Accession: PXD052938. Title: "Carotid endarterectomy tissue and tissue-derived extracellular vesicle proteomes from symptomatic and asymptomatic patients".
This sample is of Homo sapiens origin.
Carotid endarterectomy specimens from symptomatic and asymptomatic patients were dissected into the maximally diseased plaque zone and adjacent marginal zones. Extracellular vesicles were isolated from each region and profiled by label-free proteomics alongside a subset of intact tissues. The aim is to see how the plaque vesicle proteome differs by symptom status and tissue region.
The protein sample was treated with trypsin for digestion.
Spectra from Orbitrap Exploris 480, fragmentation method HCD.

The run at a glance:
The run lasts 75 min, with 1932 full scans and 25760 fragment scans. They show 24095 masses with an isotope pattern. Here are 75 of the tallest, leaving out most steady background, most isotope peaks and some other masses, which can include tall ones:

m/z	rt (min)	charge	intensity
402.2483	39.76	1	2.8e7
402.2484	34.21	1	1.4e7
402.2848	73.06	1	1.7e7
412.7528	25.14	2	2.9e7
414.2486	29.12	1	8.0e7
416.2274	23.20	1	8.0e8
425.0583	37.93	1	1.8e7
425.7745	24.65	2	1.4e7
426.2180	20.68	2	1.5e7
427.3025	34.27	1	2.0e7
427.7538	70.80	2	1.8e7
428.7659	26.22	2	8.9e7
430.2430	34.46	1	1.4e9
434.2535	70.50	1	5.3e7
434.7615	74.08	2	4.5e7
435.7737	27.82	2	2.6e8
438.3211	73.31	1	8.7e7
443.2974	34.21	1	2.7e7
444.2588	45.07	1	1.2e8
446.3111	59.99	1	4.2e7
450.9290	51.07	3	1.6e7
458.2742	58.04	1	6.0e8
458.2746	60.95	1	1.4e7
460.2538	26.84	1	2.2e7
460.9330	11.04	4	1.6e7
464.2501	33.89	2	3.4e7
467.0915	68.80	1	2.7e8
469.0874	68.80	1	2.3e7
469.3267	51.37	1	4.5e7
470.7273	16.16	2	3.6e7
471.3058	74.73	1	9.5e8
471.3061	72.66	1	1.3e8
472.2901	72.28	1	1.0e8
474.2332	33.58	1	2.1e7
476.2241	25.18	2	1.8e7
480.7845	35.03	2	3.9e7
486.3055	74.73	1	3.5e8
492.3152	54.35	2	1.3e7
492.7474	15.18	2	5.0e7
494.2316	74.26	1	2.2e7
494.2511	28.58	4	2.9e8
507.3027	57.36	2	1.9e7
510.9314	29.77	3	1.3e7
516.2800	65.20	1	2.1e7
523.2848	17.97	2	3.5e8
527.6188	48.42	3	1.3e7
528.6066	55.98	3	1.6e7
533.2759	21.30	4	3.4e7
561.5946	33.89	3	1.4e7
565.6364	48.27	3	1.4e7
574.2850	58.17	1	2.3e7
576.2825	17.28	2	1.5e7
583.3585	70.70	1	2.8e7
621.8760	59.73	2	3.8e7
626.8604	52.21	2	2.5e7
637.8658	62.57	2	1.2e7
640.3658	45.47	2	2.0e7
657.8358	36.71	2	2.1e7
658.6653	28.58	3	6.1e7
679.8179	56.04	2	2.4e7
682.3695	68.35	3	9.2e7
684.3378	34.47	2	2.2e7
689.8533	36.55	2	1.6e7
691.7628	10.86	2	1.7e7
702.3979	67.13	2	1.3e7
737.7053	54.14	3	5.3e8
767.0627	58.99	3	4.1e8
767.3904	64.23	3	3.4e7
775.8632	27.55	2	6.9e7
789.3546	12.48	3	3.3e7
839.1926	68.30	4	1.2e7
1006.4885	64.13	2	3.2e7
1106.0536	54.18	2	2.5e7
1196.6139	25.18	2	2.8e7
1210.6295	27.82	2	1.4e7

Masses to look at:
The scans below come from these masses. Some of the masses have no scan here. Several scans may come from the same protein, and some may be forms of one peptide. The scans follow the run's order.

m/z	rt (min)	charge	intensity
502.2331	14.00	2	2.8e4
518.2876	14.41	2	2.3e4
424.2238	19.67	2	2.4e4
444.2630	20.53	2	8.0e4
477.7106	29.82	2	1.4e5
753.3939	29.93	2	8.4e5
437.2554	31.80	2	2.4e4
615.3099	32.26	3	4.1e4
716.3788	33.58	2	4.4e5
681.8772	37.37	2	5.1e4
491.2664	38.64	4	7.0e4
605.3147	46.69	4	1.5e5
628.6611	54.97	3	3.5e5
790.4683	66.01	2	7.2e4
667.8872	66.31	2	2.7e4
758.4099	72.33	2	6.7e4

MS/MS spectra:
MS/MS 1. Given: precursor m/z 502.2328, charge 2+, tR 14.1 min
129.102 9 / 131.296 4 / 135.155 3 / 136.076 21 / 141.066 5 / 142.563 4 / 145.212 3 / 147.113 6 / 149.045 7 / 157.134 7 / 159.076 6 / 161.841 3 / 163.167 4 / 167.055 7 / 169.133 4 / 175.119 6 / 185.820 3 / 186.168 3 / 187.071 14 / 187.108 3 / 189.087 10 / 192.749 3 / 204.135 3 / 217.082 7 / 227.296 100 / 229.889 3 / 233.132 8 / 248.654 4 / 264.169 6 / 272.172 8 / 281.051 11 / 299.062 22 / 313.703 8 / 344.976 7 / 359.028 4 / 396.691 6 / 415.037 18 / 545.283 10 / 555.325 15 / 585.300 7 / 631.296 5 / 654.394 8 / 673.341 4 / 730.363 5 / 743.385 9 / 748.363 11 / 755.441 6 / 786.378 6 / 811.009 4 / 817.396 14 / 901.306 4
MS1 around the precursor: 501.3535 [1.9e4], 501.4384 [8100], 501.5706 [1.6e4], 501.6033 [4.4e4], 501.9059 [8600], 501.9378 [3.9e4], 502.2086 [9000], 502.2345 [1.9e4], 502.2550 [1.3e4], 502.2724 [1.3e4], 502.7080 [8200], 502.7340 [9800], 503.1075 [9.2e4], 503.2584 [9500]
Best match: GESGQSWPR
Match confidence: 0.90
Protein: Prostaglandin E synthase 3 (PTGES3, Q15185)
Annotation:
175.119 → y1 +R
272.172 → y2 +P
545.283 → y4 +SW
673.341 → y5 +Q
730.363 → y6 +G
817.396 → y7 +S
187.071 → b2 +GE
159.076 → a2

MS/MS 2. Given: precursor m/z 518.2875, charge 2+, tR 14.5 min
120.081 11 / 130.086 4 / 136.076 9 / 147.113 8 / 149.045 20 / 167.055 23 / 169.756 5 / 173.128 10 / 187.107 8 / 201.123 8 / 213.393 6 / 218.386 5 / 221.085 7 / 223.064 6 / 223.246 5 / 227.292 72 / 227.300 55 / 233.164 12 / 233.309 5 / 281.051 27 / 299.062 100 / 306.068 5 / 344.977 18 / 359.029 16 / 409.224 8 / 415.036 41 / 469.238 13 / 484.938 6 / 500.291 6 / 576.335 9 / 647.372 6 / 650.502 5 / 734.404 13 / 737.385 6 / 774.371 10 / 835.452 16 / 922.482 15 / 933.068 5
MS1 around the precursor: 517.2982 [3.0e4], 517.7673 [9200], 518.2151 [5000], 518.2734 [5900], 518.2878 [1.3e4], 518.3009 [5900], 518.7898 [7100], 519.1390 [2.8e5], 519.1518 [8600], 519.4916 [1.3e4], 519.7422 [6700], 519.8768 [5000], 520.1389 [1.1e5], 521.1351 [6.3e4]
Best match: ISTSATTNLK
Match confidence: 0.99
Protein: Apolipoprotein B-100 (APOB, P04114)
Annotation:
147.113 → y1 +K
576.335 → y5
647.372 → y6 +A
734.404 → y7 +S
835.452 → y8 +T
922.482 → y9 +S
201.123 → b2 +IS
130.086 → y1-17
409.224 → y8-18^2+
173.128 → a2

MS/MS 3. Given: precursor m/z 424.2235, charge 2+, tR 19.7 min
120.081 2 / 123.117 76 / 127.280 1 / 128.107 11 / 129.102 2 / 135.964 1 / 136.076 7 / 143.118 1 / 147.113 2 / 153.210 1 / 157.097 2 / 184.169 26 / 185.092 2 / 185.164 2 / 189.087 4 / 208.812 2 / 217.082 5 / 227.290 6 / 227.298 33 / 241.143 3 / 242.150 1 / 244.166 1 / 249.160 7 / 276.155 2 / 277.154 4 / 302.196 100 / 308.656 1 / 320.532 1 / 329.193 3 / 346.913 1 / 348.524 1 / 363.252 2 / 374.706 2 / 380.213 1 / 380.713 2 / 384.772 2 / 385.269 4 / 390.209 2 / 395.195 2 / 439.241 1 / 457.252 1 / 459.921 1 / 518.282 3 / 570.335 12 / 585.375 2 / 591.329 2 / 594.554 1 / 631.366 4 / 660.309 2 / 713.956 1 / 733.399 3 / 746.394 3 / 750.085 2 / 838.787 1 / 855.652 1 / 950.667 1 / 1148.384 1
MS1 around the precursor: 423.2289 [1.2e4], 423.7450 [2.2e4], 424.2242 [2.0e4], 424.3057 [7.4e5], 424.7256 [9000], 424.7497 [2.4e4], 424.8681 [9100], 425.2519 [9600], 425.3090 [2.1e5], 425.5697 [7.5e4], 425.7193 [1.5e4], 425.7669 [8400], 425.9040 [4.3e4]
Best match: TDLLEEK
Match confidence: 0.90
Protein: Guanine nucleotide-binding protein subunit alpha-13 (GNA13, Q14344) (or a close relative)
Annotation:
147.113 → y1 +K
276.155 → y2 +E
518.282 → y4 +LE
631.366 → y5 +L
746.394 → y6 +D
217.082 → b2 +TD
129.102 → y1-18
189.087 → a2

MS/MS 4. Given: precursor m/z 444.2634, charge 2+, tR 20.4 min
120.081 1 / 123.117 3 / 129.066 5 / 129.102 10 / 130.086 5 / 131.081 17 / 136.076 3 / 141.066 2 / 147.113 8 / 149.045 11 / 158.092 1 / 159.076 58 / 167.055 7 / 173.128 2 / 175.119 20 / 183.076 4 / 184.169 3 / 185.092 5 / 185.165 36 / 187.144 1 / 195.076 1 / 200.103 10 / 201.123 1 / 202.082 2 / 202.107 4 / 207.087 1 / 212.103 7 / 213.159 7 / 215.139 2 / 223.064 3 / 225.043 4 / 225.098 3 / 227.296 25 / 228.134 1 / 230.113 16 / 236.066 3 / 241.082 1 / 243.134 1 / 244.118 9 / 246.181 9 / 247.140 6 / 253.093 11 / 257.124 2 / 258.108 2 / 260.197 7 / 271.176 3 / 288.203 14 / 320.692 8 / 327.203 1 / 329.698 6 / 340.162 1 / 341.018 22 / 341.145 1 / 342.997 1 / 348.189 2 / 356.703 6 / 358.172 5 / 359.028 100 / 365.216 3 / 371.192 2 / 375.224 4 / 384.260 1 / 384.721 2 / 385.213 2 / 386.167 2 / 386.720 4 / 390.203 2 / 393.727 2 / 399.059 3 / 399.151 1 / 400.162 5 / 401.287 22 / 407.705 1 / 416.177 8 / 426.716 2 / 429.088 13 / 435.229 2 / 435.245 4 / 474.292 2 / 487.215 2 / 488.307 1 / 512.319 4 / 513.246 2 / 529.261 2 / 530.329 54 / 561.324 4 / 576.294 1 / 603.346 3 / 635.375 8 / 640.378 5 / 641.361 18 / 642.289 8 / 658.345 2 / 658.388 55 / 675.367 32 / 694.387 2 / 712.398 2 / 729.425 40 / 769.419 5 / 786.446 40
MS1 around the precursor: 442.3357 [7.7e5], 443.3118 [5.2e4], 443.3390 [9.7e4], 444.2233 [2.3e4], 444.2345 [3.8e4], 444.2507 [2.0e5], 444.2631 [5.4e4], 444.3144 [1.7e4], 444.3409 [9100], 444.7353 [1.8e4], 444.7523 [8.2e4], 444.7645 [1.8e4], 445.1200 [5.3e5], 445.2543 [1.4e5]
Best match: VINSVDIK
Match confidence: 0.90
Protein: WD repeat-containing protein 1 (WDR1, O75083)
Annotation:
147.113 → y1 +K
260.197 → y2 +I
375.224 → y3 +D
474.292 → y4 +V
561.324 → y5 +S
675.367 → y6 +N
213.159 → b2 +VI
327.203 → b3 +N
129.102 → y1-18
130.086 → y1-17
658.345 → y6-17
185.165 → a2
Likely also present: TGAQELLR/2 at m/z 444.25, with b2 159.076, y1 175.119, b3 230.113, y2 288.203, b4 358.172, y3 401.287, b5 487.215, y4 530.329, y5 658.388, y6 729.425, y7 786.446

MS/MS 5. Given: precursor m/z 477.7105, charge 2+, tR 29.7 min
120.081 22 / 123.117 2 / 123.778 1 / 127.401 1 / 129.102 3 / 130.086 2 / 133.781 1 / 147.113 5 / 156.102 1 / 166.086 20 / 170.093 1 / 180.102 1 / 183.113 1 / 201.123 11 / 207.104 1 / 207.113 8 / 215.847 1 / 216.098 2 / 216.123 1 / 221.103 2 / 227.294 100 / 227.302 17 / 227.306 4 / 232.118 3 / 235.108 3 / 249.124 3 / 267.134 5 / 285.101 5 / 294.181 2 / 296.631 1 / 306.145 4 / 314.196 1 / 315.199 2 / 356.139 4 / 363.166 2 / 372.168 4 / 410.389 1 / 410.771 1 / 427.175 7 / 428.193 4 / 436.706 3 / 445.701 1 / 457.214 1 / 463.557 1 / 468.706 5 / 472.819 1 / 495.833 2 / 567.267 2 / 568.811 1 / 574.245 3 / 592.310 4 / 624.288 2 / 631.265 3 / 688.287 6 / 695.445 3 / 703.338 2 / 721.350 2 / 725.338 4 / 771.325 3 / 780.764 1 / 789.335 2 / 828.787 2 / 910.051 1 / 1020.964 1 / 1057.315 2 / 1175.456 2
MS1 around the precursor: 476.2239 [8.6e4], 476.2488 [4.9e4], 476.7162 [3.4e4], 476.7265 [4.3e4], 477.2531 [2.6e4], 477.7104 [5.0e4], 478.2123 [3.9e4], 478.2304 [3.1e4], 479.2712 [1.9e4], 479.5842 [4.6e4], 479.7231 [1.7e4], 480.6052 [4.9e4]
Best match: M[+15.9949]HAAFGGTF
Match confidence: 0.95
Protein: Phospholipid transfer protein (PLTP, P55058)
Annotation:
166.086 → y1 +F
267.134 → y2 +T
285.101 → b2 +M[+15.9949]H
356.139 → b3 +A
427.175 → b4 +A
574.245 → b5 +F
631.265 → b6 +G
688.287 → b7 +G
789.335 → b8 +T
249.124 → y2-18
306.145 → y3-18
363.166 → y4-18
221.103 → b2-64
567.267 → b6-64
624.288 → b7-64
725.338 → b8-64
771.325 → b8-18
468.706 → parent-18^2+
216.098 → int. GGT
120.081 → imm(F)

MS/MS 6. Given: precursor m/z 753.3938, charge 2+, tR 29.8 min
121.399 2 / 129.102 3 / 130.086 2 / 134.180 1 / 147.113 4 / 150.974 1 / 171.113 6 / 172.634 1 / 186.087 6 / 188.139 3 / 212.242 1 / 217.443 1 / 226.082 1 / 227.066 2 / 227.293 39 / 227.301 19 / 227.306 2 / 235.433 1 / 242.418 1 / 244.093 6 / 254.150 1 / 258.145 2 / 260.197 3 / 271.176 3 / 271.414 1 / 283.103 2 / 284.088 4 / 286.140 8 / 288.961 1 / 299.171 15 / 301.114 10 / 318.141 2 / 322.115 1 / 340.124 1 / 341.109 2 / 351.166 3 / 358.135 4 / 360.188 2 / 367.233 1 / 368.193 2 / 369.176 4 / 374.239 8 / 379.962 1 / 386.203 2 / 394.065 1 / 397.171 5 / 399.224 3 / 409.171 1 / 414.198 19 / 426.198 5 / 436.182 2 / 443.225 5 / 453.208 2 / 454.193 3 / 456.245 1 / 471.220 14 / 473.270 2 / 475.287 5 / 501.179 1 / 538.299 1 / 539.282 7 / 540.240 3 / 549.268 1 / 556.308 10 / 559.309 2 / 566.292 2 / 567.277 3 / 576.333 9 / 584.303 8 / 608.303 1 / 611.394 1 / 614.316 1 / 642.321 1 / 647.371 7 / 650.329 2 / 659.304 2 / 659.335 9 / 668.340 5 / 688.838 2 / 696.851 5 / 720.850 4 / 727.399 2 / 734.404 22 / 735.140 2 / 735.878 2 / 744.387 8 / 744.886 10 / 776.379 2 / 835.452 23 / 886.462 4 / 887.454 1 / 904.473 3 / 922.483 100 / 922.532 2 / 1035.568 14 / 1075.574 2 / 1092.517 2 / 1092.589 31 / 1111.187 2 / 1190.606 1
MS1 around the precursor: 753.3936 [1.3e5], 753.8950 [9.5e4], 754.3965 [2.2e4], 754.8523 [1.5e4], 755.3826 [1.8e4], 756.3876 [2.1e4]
Against scan 2, this peptide measures about 470.21 Da heavier. Recurring here: scan 2's y1, y5, y6, y7, y8 and y9.
Best match: IGQDGISTSATTNLK
Match confidence: 0.99
Protein: Apolipoprotein B-100 (APOB, P04114)
Annotation:
147.113 → y1 +K
260.197 → y2 +L
374.239 → y3 +N
475.287 → y4 +T
576.333 → y5 +T
647.371 → y6 +A
734.404 → y7 +S
835.452 → y8 +T
922.483 → y9 +S
1035.568 → y10 +I
1092.589 → y11 +G
668.340 → y13^2+ +QD
696.851 → y14^2+ +G
171.113 → b2 +IG
299.171 → b3 +Q
414.198 → b4 +D
471.220 → b5 +G
584.303 → b6 +I
129.102 → y1-18
130.086 → y1-17
559.309 → y5-17
904.473 → y9-18
659.335 → y13-18^2+
397.171 → b4-17
453.208 → b5-18
454.193 → b5-17
566.292 → b6-18
567.277 → b6-17
271.176 → a3
386.203 → a4
443.225 → a5
556.308 → a6
744.387 → parent-18^2+
744.886 → parent-17^2+
186.087 → int. GQ
244.093 → int. QD
258.145 → int. GIS
286.140 → int. DGI
301.114 → int. GQD
358.135 → int. GQDG

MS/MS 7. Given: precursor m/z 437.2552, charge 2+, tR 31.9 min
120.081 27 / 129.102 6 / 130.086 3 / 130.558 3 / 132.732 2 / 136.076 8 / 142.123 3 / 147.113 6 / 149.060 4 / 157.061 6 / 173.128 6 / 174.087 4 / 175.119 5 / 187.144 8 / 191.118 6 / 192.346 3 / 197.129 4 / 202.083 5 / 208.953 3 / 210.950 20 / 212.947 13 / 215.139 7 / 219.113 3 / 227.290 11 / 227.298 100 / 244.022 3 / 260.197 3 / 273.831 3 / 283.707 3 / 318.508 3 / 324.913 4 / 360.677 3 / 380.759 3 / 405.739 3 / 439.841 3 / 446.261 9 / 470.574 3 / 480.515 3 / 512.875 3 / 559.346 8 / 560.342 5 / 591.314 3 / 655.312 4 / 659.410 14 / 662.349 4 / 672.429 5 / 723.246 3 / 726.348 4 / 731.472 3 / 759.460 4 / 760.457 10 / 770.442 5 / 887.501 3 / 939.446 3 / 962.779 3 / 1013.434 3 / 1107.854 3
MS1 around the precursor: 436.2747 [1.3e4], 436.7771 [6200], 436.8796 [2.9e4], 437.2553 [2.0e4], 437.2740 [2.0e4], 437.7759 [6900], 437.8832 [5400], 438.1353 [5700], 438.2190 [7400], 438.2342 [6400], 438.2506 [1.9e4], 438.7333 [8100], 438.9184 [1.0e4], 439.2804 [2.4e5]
Best match: NSLLGLEK
Match confidence: 0.90
Protein: Butyrophilin subfamily 3 member A2 (BTN3A2, P78410) (or a close relative)
Annotation:
147.113 → y1 +K
446.261 → y4 +GLE
559.346 → y5 +L
672.429 → y6 +L
759.460 → y7 +S
202.083 → b2 +NS
129.102 → y1-18
130.086 → y1-17
174.087 → a2

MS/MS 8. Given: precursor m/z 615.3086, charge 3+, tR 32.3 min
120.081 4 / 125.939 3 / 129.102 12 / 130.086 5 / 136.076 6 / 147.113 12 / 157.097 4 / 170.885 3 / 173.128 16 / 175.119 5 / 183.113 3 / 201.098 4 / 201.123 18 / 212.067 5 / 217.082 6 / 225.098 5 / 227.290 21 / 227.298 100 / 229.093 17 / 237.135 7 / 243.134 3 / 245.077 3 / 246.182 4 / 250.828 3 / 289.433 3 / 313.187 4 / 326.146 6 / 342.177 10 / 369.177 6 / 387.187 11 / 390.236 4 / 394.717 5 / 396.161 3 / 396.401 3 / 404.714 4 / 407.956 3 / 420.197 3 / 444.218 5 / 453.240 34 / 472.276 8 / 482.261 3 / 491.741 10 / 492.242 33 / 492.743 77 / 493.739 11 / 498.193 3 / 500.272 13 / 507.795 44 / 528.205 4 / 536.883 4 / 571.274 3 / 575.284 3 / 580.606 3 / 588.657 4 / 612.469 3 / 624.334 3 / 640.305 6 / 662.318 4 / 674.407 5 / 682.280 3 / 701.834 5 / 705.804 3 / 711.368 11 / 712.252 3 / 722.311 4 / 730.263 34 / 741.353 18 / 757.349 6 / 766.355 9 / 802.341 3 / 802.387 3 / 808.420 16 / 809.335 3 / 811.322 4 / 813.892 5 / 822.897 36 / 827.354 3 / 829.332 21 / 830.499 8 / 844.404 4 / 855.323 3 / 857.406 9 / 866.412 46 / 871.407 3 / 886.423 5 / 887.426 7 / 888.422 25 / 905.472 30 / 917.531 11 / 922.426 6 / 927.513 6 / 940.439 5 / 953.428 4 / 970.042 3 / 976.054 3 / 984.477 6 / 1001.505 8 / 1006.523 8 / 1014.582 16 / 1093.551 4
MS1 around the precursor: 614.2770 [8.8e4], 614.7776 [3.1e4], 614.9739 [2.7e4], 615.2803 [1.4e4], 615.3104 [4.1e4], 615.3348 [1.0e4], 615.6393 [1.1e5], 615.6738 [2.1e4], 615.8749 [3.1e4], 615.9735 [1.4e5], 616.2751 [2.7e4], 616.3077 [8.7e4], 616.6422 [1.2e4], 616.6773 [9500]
Best match: no peptide assigned

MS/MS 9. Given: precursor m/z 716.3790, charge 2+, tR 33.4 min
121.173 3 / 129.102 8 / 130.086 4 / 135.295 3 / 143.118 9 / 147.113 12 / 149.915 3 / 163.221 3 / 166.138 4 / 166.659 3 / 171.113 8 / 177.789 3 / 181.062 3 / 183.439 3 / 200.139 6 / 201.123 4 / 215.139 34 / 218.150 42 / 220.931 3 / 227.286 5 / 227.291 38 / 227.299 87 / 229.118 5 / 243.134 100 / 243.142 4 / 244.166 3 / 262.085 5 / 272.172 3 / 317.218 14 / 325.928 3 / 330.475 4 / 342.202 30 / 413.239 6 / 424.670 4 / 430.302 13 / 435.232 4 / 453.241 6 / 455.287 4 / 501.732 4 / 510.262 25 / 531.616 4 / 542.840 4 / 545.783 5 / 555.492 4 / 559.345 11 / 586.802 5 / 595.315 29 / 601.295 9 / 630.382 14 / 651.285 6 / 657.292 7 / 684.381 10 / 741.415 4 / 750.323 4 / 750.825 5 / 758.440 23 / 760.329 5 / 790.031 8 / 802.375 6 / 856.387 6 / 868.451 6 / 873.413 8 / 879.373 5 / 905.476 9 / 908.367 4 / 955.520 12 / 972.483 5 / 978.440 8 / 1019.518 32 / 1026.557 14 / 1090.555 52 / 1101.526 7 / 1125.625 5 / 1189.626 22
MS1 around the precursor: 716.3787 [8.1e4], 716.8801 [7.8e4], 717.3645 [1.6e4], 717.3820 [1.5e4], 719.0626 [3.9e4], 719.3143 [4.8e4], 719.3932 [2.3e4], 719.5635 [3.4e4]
Best match: LEVANM[+15.9949]QAELVAK
Match confidence: 0.99
Protein: Apolipoprotein B-100 (APOB, P04114)
Annotation:
147.113 → y1 +K
218.150 → y2 +A
317.218 → y3 +V
430.302 → y4 +L
559.345 → y5 +E
630.382 → y6 +A
758.440 → y7 +Q
905.476 → y8 +M[+15.9949]
453.241 → y8^2+
1019.518 → y9 +N
510.262 → y9^2+
1090.555 → y10 +A
545.783 → y10^2+
1189.626 → y11 +V
595.315 → y11^2+
243.134 → b2 +LE
342.202 → b3 +V
413.239 → b4 +A
802.375 → b7 +NM[+15.9949]Q
873.413 → b8 +A
129.102 → y1-18
130.086 → y1-17
200.139 → y2-18
201.123 → y2-17
741.415 → y7-17
955.520 → y9-64
1026.557 → y10-64
1125.625 → y11-64
586.802 → y11-17^2+
657.292 → b6-17
856.387 → b8-17
215.139 → a2
684.381 → parent-64^2+
143.118 → int. VA-28
171.113 → int. VA
229.118 → int. EV
262.085 → int. NM[+15.9949]

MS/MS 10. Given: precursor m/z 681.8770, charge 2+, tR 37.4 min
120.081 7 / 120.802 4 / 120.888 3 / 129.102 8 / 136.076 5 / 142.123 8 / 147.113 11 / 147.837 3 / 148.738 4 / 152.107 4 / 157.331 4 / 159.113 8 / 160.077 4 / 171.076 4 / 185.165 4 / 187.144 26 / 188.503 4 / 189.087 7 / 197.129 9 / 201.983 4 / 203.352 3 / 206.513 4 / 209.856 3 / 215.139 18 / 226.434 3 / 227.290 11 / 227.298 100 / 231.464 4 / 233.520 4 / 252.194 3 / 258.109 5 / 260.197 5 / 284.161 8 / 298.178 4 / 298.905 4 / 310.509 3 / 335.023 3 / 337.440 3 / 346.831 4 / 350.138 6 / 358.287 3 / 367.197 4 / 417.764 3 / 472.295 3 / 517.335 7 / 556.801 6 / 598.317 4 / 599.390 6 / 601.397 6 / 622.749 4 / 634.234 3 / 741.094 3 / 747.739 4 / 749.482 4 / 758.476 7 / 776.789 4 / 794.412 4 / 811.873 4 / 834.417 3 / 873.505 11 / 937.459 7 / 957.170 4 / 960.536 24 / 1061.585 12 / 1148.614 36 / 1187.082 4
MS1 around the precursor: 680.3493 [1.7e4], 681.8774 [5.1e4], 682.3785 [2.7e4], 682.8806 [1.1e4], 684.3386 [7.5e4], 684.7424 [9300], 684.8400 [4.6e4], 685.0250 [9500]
Best match: LTSTSDLQSGIIK
Match confidence: 0.99
Protein: Apolipoprotein B-100 (APOB, P04114)
Annotation:
147.113 → y1 +K
260.197 → y2 +I
517.335 → y5 +SGI
758.476 → y7 +LQ
873.505 → y8 +D
960.536 → y9 +S
1061.585 → y10 +T
1148.614 → y11 +S
215.139 → b2 +LT
129.102 → y1-18
197.129 → b2-18
284.161 → b3-18
187.144 → a2

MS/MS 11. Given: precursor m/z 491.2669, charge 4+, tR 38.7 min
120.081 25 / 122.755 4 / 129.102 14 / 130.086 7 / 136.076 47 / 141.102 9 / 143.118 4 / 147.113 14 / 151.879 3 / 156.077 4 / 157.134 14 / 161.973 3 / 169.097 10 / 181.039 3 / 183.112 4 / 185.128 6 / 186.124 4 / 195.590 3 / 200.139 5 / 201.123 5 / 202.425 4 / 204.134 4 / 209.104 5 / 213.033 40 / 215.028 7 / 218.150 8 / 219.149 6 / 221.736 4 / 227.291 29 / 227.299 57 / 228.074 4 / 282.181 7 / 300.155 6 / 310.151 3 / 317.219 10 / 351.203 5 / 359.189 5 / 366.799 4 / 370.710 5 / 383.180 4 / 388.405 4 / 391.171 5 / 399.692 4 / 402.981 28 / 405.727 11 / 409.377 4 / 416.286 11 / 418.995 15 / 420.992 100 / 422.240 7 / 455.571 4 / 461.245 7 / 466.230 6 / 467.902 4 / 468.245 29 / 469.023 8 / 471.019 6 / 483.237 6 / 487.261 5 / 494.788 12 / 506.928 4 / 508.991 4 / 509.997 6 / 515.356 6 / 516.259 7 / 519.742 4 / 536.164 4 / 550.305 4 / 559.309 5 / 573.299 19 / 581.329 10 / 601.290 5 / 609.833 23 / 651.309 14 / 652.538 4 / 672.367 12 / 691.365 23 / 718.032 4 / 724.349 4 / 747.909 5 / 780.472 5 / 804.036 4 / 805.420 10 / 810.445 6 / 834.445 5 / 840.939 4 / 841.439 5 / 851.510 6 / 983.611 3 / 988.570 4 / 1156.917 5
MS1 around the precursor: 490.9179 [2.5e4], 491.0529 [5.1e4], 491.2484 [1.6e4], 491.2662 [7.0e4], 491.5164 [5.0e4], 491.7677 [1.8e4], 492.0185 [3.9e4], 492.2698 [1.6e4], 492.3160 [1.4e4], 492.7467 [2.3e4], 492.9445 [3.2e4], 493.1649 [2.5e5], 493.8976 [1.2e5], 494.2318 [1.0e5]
Best match: PALADIYTEHAHQVVVAK
Match confidence: 0.99
Protein: WD repeat-containing protein 1 (WDR1, O75083)
Annotation:
147.113 → y1 +K
218.150 → y2 +A
317.219 → y3 +V
416.286 → y4 +V
515.356 → y5 +V
780.472 → y7 +HQ
851.510 → y8 +A
988.570 → y9 +H
494.788 → y9^2+
559.309 → y10^2+ +E
609.833 → y11^2+ +T
691.365 → y12^2+ +Y
461.245 → y12^3+
747.909 → y13^2+ +I
805.420 → y14^2+ +D
840.939 → y15^2+ +A
169.097 → b2 +PA
282.181 → b3 +L
468.245 → b5 +AD
581.329 → b6 +I
724.349 → b13^2+
483.237 → b13^3+
516.259 → b14^3+ +V
129.102 → y1-18
130.086 → y1-17
200.139 → y2-18
201.123 → y2-17
550.305 → y10-18^2+
141.102 → a2
300.155 → int. LAD
136.076 → imm(Y)
841.439 → y15^2+ M+1

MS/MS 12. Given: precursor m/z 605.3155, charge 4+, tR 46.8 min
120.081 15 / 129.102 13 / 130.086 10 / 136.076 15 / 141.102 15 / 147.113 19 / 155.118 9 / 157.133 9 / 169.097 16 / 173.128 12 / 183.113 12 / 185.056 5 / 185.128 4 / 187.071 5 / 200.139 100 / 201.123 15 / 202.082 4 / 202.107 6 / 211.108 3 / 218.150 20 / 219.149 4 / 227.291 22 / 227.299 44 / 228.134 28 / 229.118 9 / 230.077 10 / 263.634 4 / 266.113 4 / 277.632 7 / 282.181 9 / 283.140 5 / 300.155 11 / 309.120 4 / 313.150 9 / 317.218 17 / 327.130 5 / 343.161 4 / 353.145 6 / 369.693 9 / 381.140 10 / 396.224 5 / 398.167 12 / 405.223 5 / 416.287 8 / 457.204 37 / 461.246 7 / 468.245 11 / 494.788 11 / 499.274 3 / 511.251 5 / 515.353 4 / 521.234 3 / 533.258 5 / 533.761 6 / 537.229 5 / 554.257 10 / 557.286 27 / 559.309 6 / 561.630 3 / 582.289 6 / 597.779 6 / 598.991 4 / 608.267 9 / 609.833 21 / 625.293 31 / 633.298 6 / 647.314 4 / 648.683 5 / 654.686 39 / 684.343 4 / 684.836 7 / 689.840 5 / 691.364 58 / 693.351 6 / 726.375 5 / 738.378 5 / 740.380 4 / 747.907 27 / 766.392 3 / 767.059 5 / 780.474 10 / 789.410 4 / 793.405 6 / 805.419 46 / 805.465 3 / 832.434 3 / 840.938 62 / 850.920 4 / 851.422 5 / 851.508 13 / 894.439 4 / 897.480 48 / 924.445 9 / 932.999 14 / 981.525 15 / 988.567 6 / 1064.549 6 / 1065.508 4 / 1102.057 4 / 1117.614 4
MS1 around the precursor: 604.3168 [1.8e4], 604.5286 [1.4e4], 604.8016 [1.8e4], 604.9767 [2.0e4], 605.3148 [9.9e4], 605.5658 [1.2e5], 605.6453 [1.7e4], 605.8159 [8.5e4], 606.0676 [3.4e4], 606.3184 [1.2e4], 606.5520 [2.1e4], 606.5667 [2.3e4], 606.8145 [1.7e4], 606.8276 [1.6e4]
Compared with scan 11, this peptide measures about 456.19 Da heavier. Recurring here: that scan's y9^2+, y10^2+, y11^2+, y12^2+, y12^3+, y13^2+, y14^2+ and y15^2+. Shifted by that mass: that scan's b2 to 625.293 (b6 here), b3 to 738.378 (b7 here), b5 to 924.445 (b9 here).
Best match: NIDNPALADIYTEHAHQVVVAK
Match confidence: 0.99
Protein: WD repeat-containing protein 1 (WDR1, O75083)
Annotation:
147.113 → y1 +K
218.150 → y2 +A
317.218 → y3 +V
416.287 → y4 +V
515.353 → y5 +V
780.474 → y7 +HQ
851.508 → y8 +A
988.567 → y9 +H
494.788 → y9^2+
1117.614 → y10 +E
559.309 → y10^2+
609.833 → y11^2+ +T
691.364 → y12^2+ +Y
461.246 → y12^3+
747.907 → y13^2+ +I
805.419 → y14^2+ +D
840.938 → y15^2+ +A
897.480 → y16^2+ +L
932.999 → y17^2+ +A
981.525 → y18^2+ +P
654.686 → y18^3+
228.134 → b2 +NI
343.161 → b3 +D
457.204 → b4 +N
554.257 → b5 +P
625.293 → b6 +A
738.378 → b7 +L
924.445 → b9 +AD
129.102 → y1-18
130.086 → y1-17
201.123 → y2-17
211.108 → b2-17
537.229 → b5-17
608.267 → b6-17
200.139 → a2
141.102 → int. PA-28
157.133 → int. AL-28
169.097 → int. PA
185.128 → int. AL
187.071 → int. AD
202.082 → int. DN-28
229.118 → int. ID
230.077 → int. DN
282.181 → int. PAL
283.140 → int. NPA
300.155 → int. LAD
327.130 → int. DNP
396.224 → int. NPAL
398.167 → int. DNPA
468.245 → int. PALAD
136.076 → imm(Y)

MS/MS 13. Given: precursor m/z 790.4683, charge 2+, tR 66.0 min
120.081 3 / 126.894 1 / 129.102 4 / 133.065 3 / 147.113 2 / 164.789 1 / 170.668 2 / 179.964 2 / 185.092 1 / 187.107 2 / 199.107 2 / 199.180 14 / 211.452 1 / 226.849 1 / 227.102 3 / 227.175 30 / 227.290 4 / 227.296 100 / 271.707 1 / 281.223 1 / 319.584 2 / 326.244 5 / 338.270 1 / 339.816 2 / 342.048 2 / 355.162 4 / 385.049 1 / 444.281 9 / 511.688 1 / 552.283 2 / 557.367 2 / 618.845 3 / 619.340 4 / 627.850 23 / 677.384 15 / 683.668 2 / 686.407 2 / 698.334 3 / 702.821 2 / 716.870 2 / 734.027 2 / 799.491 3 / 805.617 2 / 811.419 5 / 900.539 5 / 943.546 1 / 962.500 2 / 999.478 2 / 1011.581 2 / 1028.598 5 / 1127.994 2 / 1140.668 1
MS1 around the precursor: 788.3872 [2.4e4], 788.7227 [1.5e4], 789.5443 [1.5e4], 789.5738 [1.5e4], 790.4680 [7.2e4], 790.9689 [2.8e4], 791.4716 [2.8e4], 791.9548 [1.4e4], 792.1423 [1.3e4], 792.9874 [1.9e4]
Best match: IIVPEQTIEIPSIK
Match confidence: 0.99
Protein: Apolipoprotein B-100 (APOB, P04114)
Annotation:
147.113 → y1 +K
444.281 → y4 +PSI
557.367 → y5 +I
686.407 → y6 +E
799.491 → y7 +I
900.539 → y8 +T
1028.598 → y9 +Q
627.850 → y11^2+ +PE
677.384 → y12^2+ +V
227.175 → b2 +II
326.244 → b3 +V
129.102 → y1-18
1011.581 → y9-17
618.845 → y11-18^2+
619.340 → y11-17^2+
199.180 → a2
185.092 → int. PS
199.107 → int. PE-28
227.102 → int. PE
355.162 → int. PEQ
698.334 → int. PEQTIE

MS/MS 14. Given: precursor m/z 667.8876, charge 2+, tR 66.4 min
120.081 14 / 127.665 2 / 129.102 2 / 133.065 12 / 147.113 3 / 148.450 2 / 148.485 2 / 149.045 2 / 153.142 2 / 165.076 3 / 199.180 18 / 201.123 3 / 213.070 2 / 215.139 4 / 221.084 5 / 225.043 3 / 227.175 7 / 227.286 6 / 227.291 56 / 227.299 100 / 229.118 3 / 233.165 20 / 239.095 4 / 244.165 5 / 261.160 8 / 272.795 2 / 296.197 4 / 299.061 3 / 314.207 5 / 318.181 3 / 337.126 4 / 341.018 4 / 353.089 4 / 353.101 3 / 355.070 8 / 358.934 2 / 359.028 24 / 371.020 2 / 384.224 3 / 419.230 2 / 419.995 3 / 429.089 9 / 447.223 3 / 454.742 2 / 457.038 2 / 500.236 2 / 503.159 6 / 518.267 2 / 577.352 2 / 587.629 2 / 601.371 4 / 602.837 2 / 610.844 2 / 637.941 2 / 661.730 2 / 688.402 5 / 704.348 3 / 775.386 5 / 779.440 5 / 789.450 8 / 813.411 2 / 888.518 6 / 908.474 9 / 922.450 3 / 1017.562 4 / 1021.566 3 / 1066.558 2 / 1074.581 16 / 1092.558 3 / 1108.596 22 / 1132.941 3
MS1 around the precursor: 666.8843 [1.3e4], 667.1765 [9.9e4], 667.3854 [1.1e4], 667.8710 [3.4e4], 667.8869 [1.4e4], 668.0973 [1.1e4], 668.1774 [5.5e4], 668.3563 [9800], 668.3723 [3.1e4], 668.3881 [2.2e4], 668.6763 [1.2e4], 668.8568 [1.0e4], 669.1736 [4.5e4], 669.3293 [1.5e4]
Best match: IISLETYNLLR
Match confidence: 0.90
Protein: Plectin (PLEC, Q15149)
Annotation:
779.440 → y6
908.474 → y7 +E
454.742 → y7^2+
1021.566 → y8 +L
1108.596 → y9 +S
227.175 → b2 +II
314.207 → b3 +S
602.837 → y10-17^2+
296.197 → b3-18
199.180 → a2

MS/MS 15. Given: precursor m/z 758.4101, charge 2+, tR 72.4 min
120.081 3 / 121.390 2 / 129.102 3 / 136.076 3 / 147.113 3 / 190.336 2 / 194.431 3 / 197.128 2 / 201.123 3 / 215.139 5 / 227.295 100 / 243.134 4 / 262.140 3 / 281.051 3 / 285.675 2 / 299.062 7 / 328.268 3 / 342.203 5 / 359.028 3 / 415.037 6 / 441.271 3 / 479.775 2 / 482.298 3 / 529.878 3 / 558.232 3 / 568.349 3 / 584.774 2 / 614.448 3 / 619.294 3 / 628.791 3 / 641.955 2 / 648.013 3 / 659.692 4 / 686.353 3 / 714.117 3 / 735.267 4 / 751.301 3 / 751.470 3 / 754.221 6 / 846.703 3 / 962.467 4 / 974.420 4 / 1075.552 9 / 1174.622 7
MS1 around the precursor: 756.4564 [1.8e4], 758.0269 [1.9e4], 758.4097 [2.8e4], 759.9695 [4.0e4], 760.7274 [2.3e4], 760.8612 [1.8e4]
Best match: EIVVLETLEDIDK
Match confidence: 0.99
Protein: Reticulocalbin-1 (RCN1, Q15293)
Annotation:
147.113 → y1 +K
262.140 → y2 +D
619.294 → y5 +EDI
962.467 → y8 +ETL
1075.552 → y9 +L
1174.622 → y10 +V
243.134 → b2 +EI
342.203 → b3 +V
441.271 → b4 +V
129.102 → y1-18
215.139 → a2

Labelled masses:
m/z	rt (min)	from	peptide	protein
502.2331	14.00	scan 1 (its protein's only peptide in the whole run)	GESGQSWPR	PTGES3 (rests on one peptide)
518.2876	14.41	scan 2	ISTSATTNLK	APOB
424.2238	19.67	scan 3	TDLLEEK	GNA13 (or a close relative)
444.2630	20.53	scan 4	VINSVDIK	WDR1
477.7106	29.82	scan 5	M[+15.9949]HAAFGGTF	PLTP
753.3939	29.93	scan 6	IGQDGISTSATTNLK	APOB
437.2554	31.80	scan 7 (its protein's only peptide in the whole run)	NSLLGLEK	BTN3A2 (or a close relative) (rests on one peptide)
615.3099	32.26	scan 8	no label	-
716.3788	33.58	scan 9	LEVANM[+15.9949]QAELVAK	APOB
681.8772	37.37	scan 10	LTSTSDLQSGIIK	APOB
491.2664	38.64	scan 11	PALADIYTEHAHQVVVAK	WDR1
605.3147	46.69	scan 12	NIDNPALADIYTEHAHQVVVAK	WDR1
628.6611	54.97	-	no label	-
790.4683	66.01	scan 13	IIVPEQTIEIPSIK	APOB
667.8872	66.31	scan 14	IISLETYNLLR	PLEC
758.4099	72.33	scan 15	EIVVLETLEDIDK	RCN1

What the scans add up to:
- Scans 2, 6, 9, 10 and 13: 5 peptides of Apolipoprotein B-100 (APOB, P04114). These scans cover residues 864-876, 1544-1556, 1647-1661 and 3855-3868 of its 4563 residues.
- Scans 4, 11 and 12: 3 peptides of WD repeat-containing protein 1 (WDR1, O75083). These scans cover residues 44-65 and 148-155 of its 606 residues.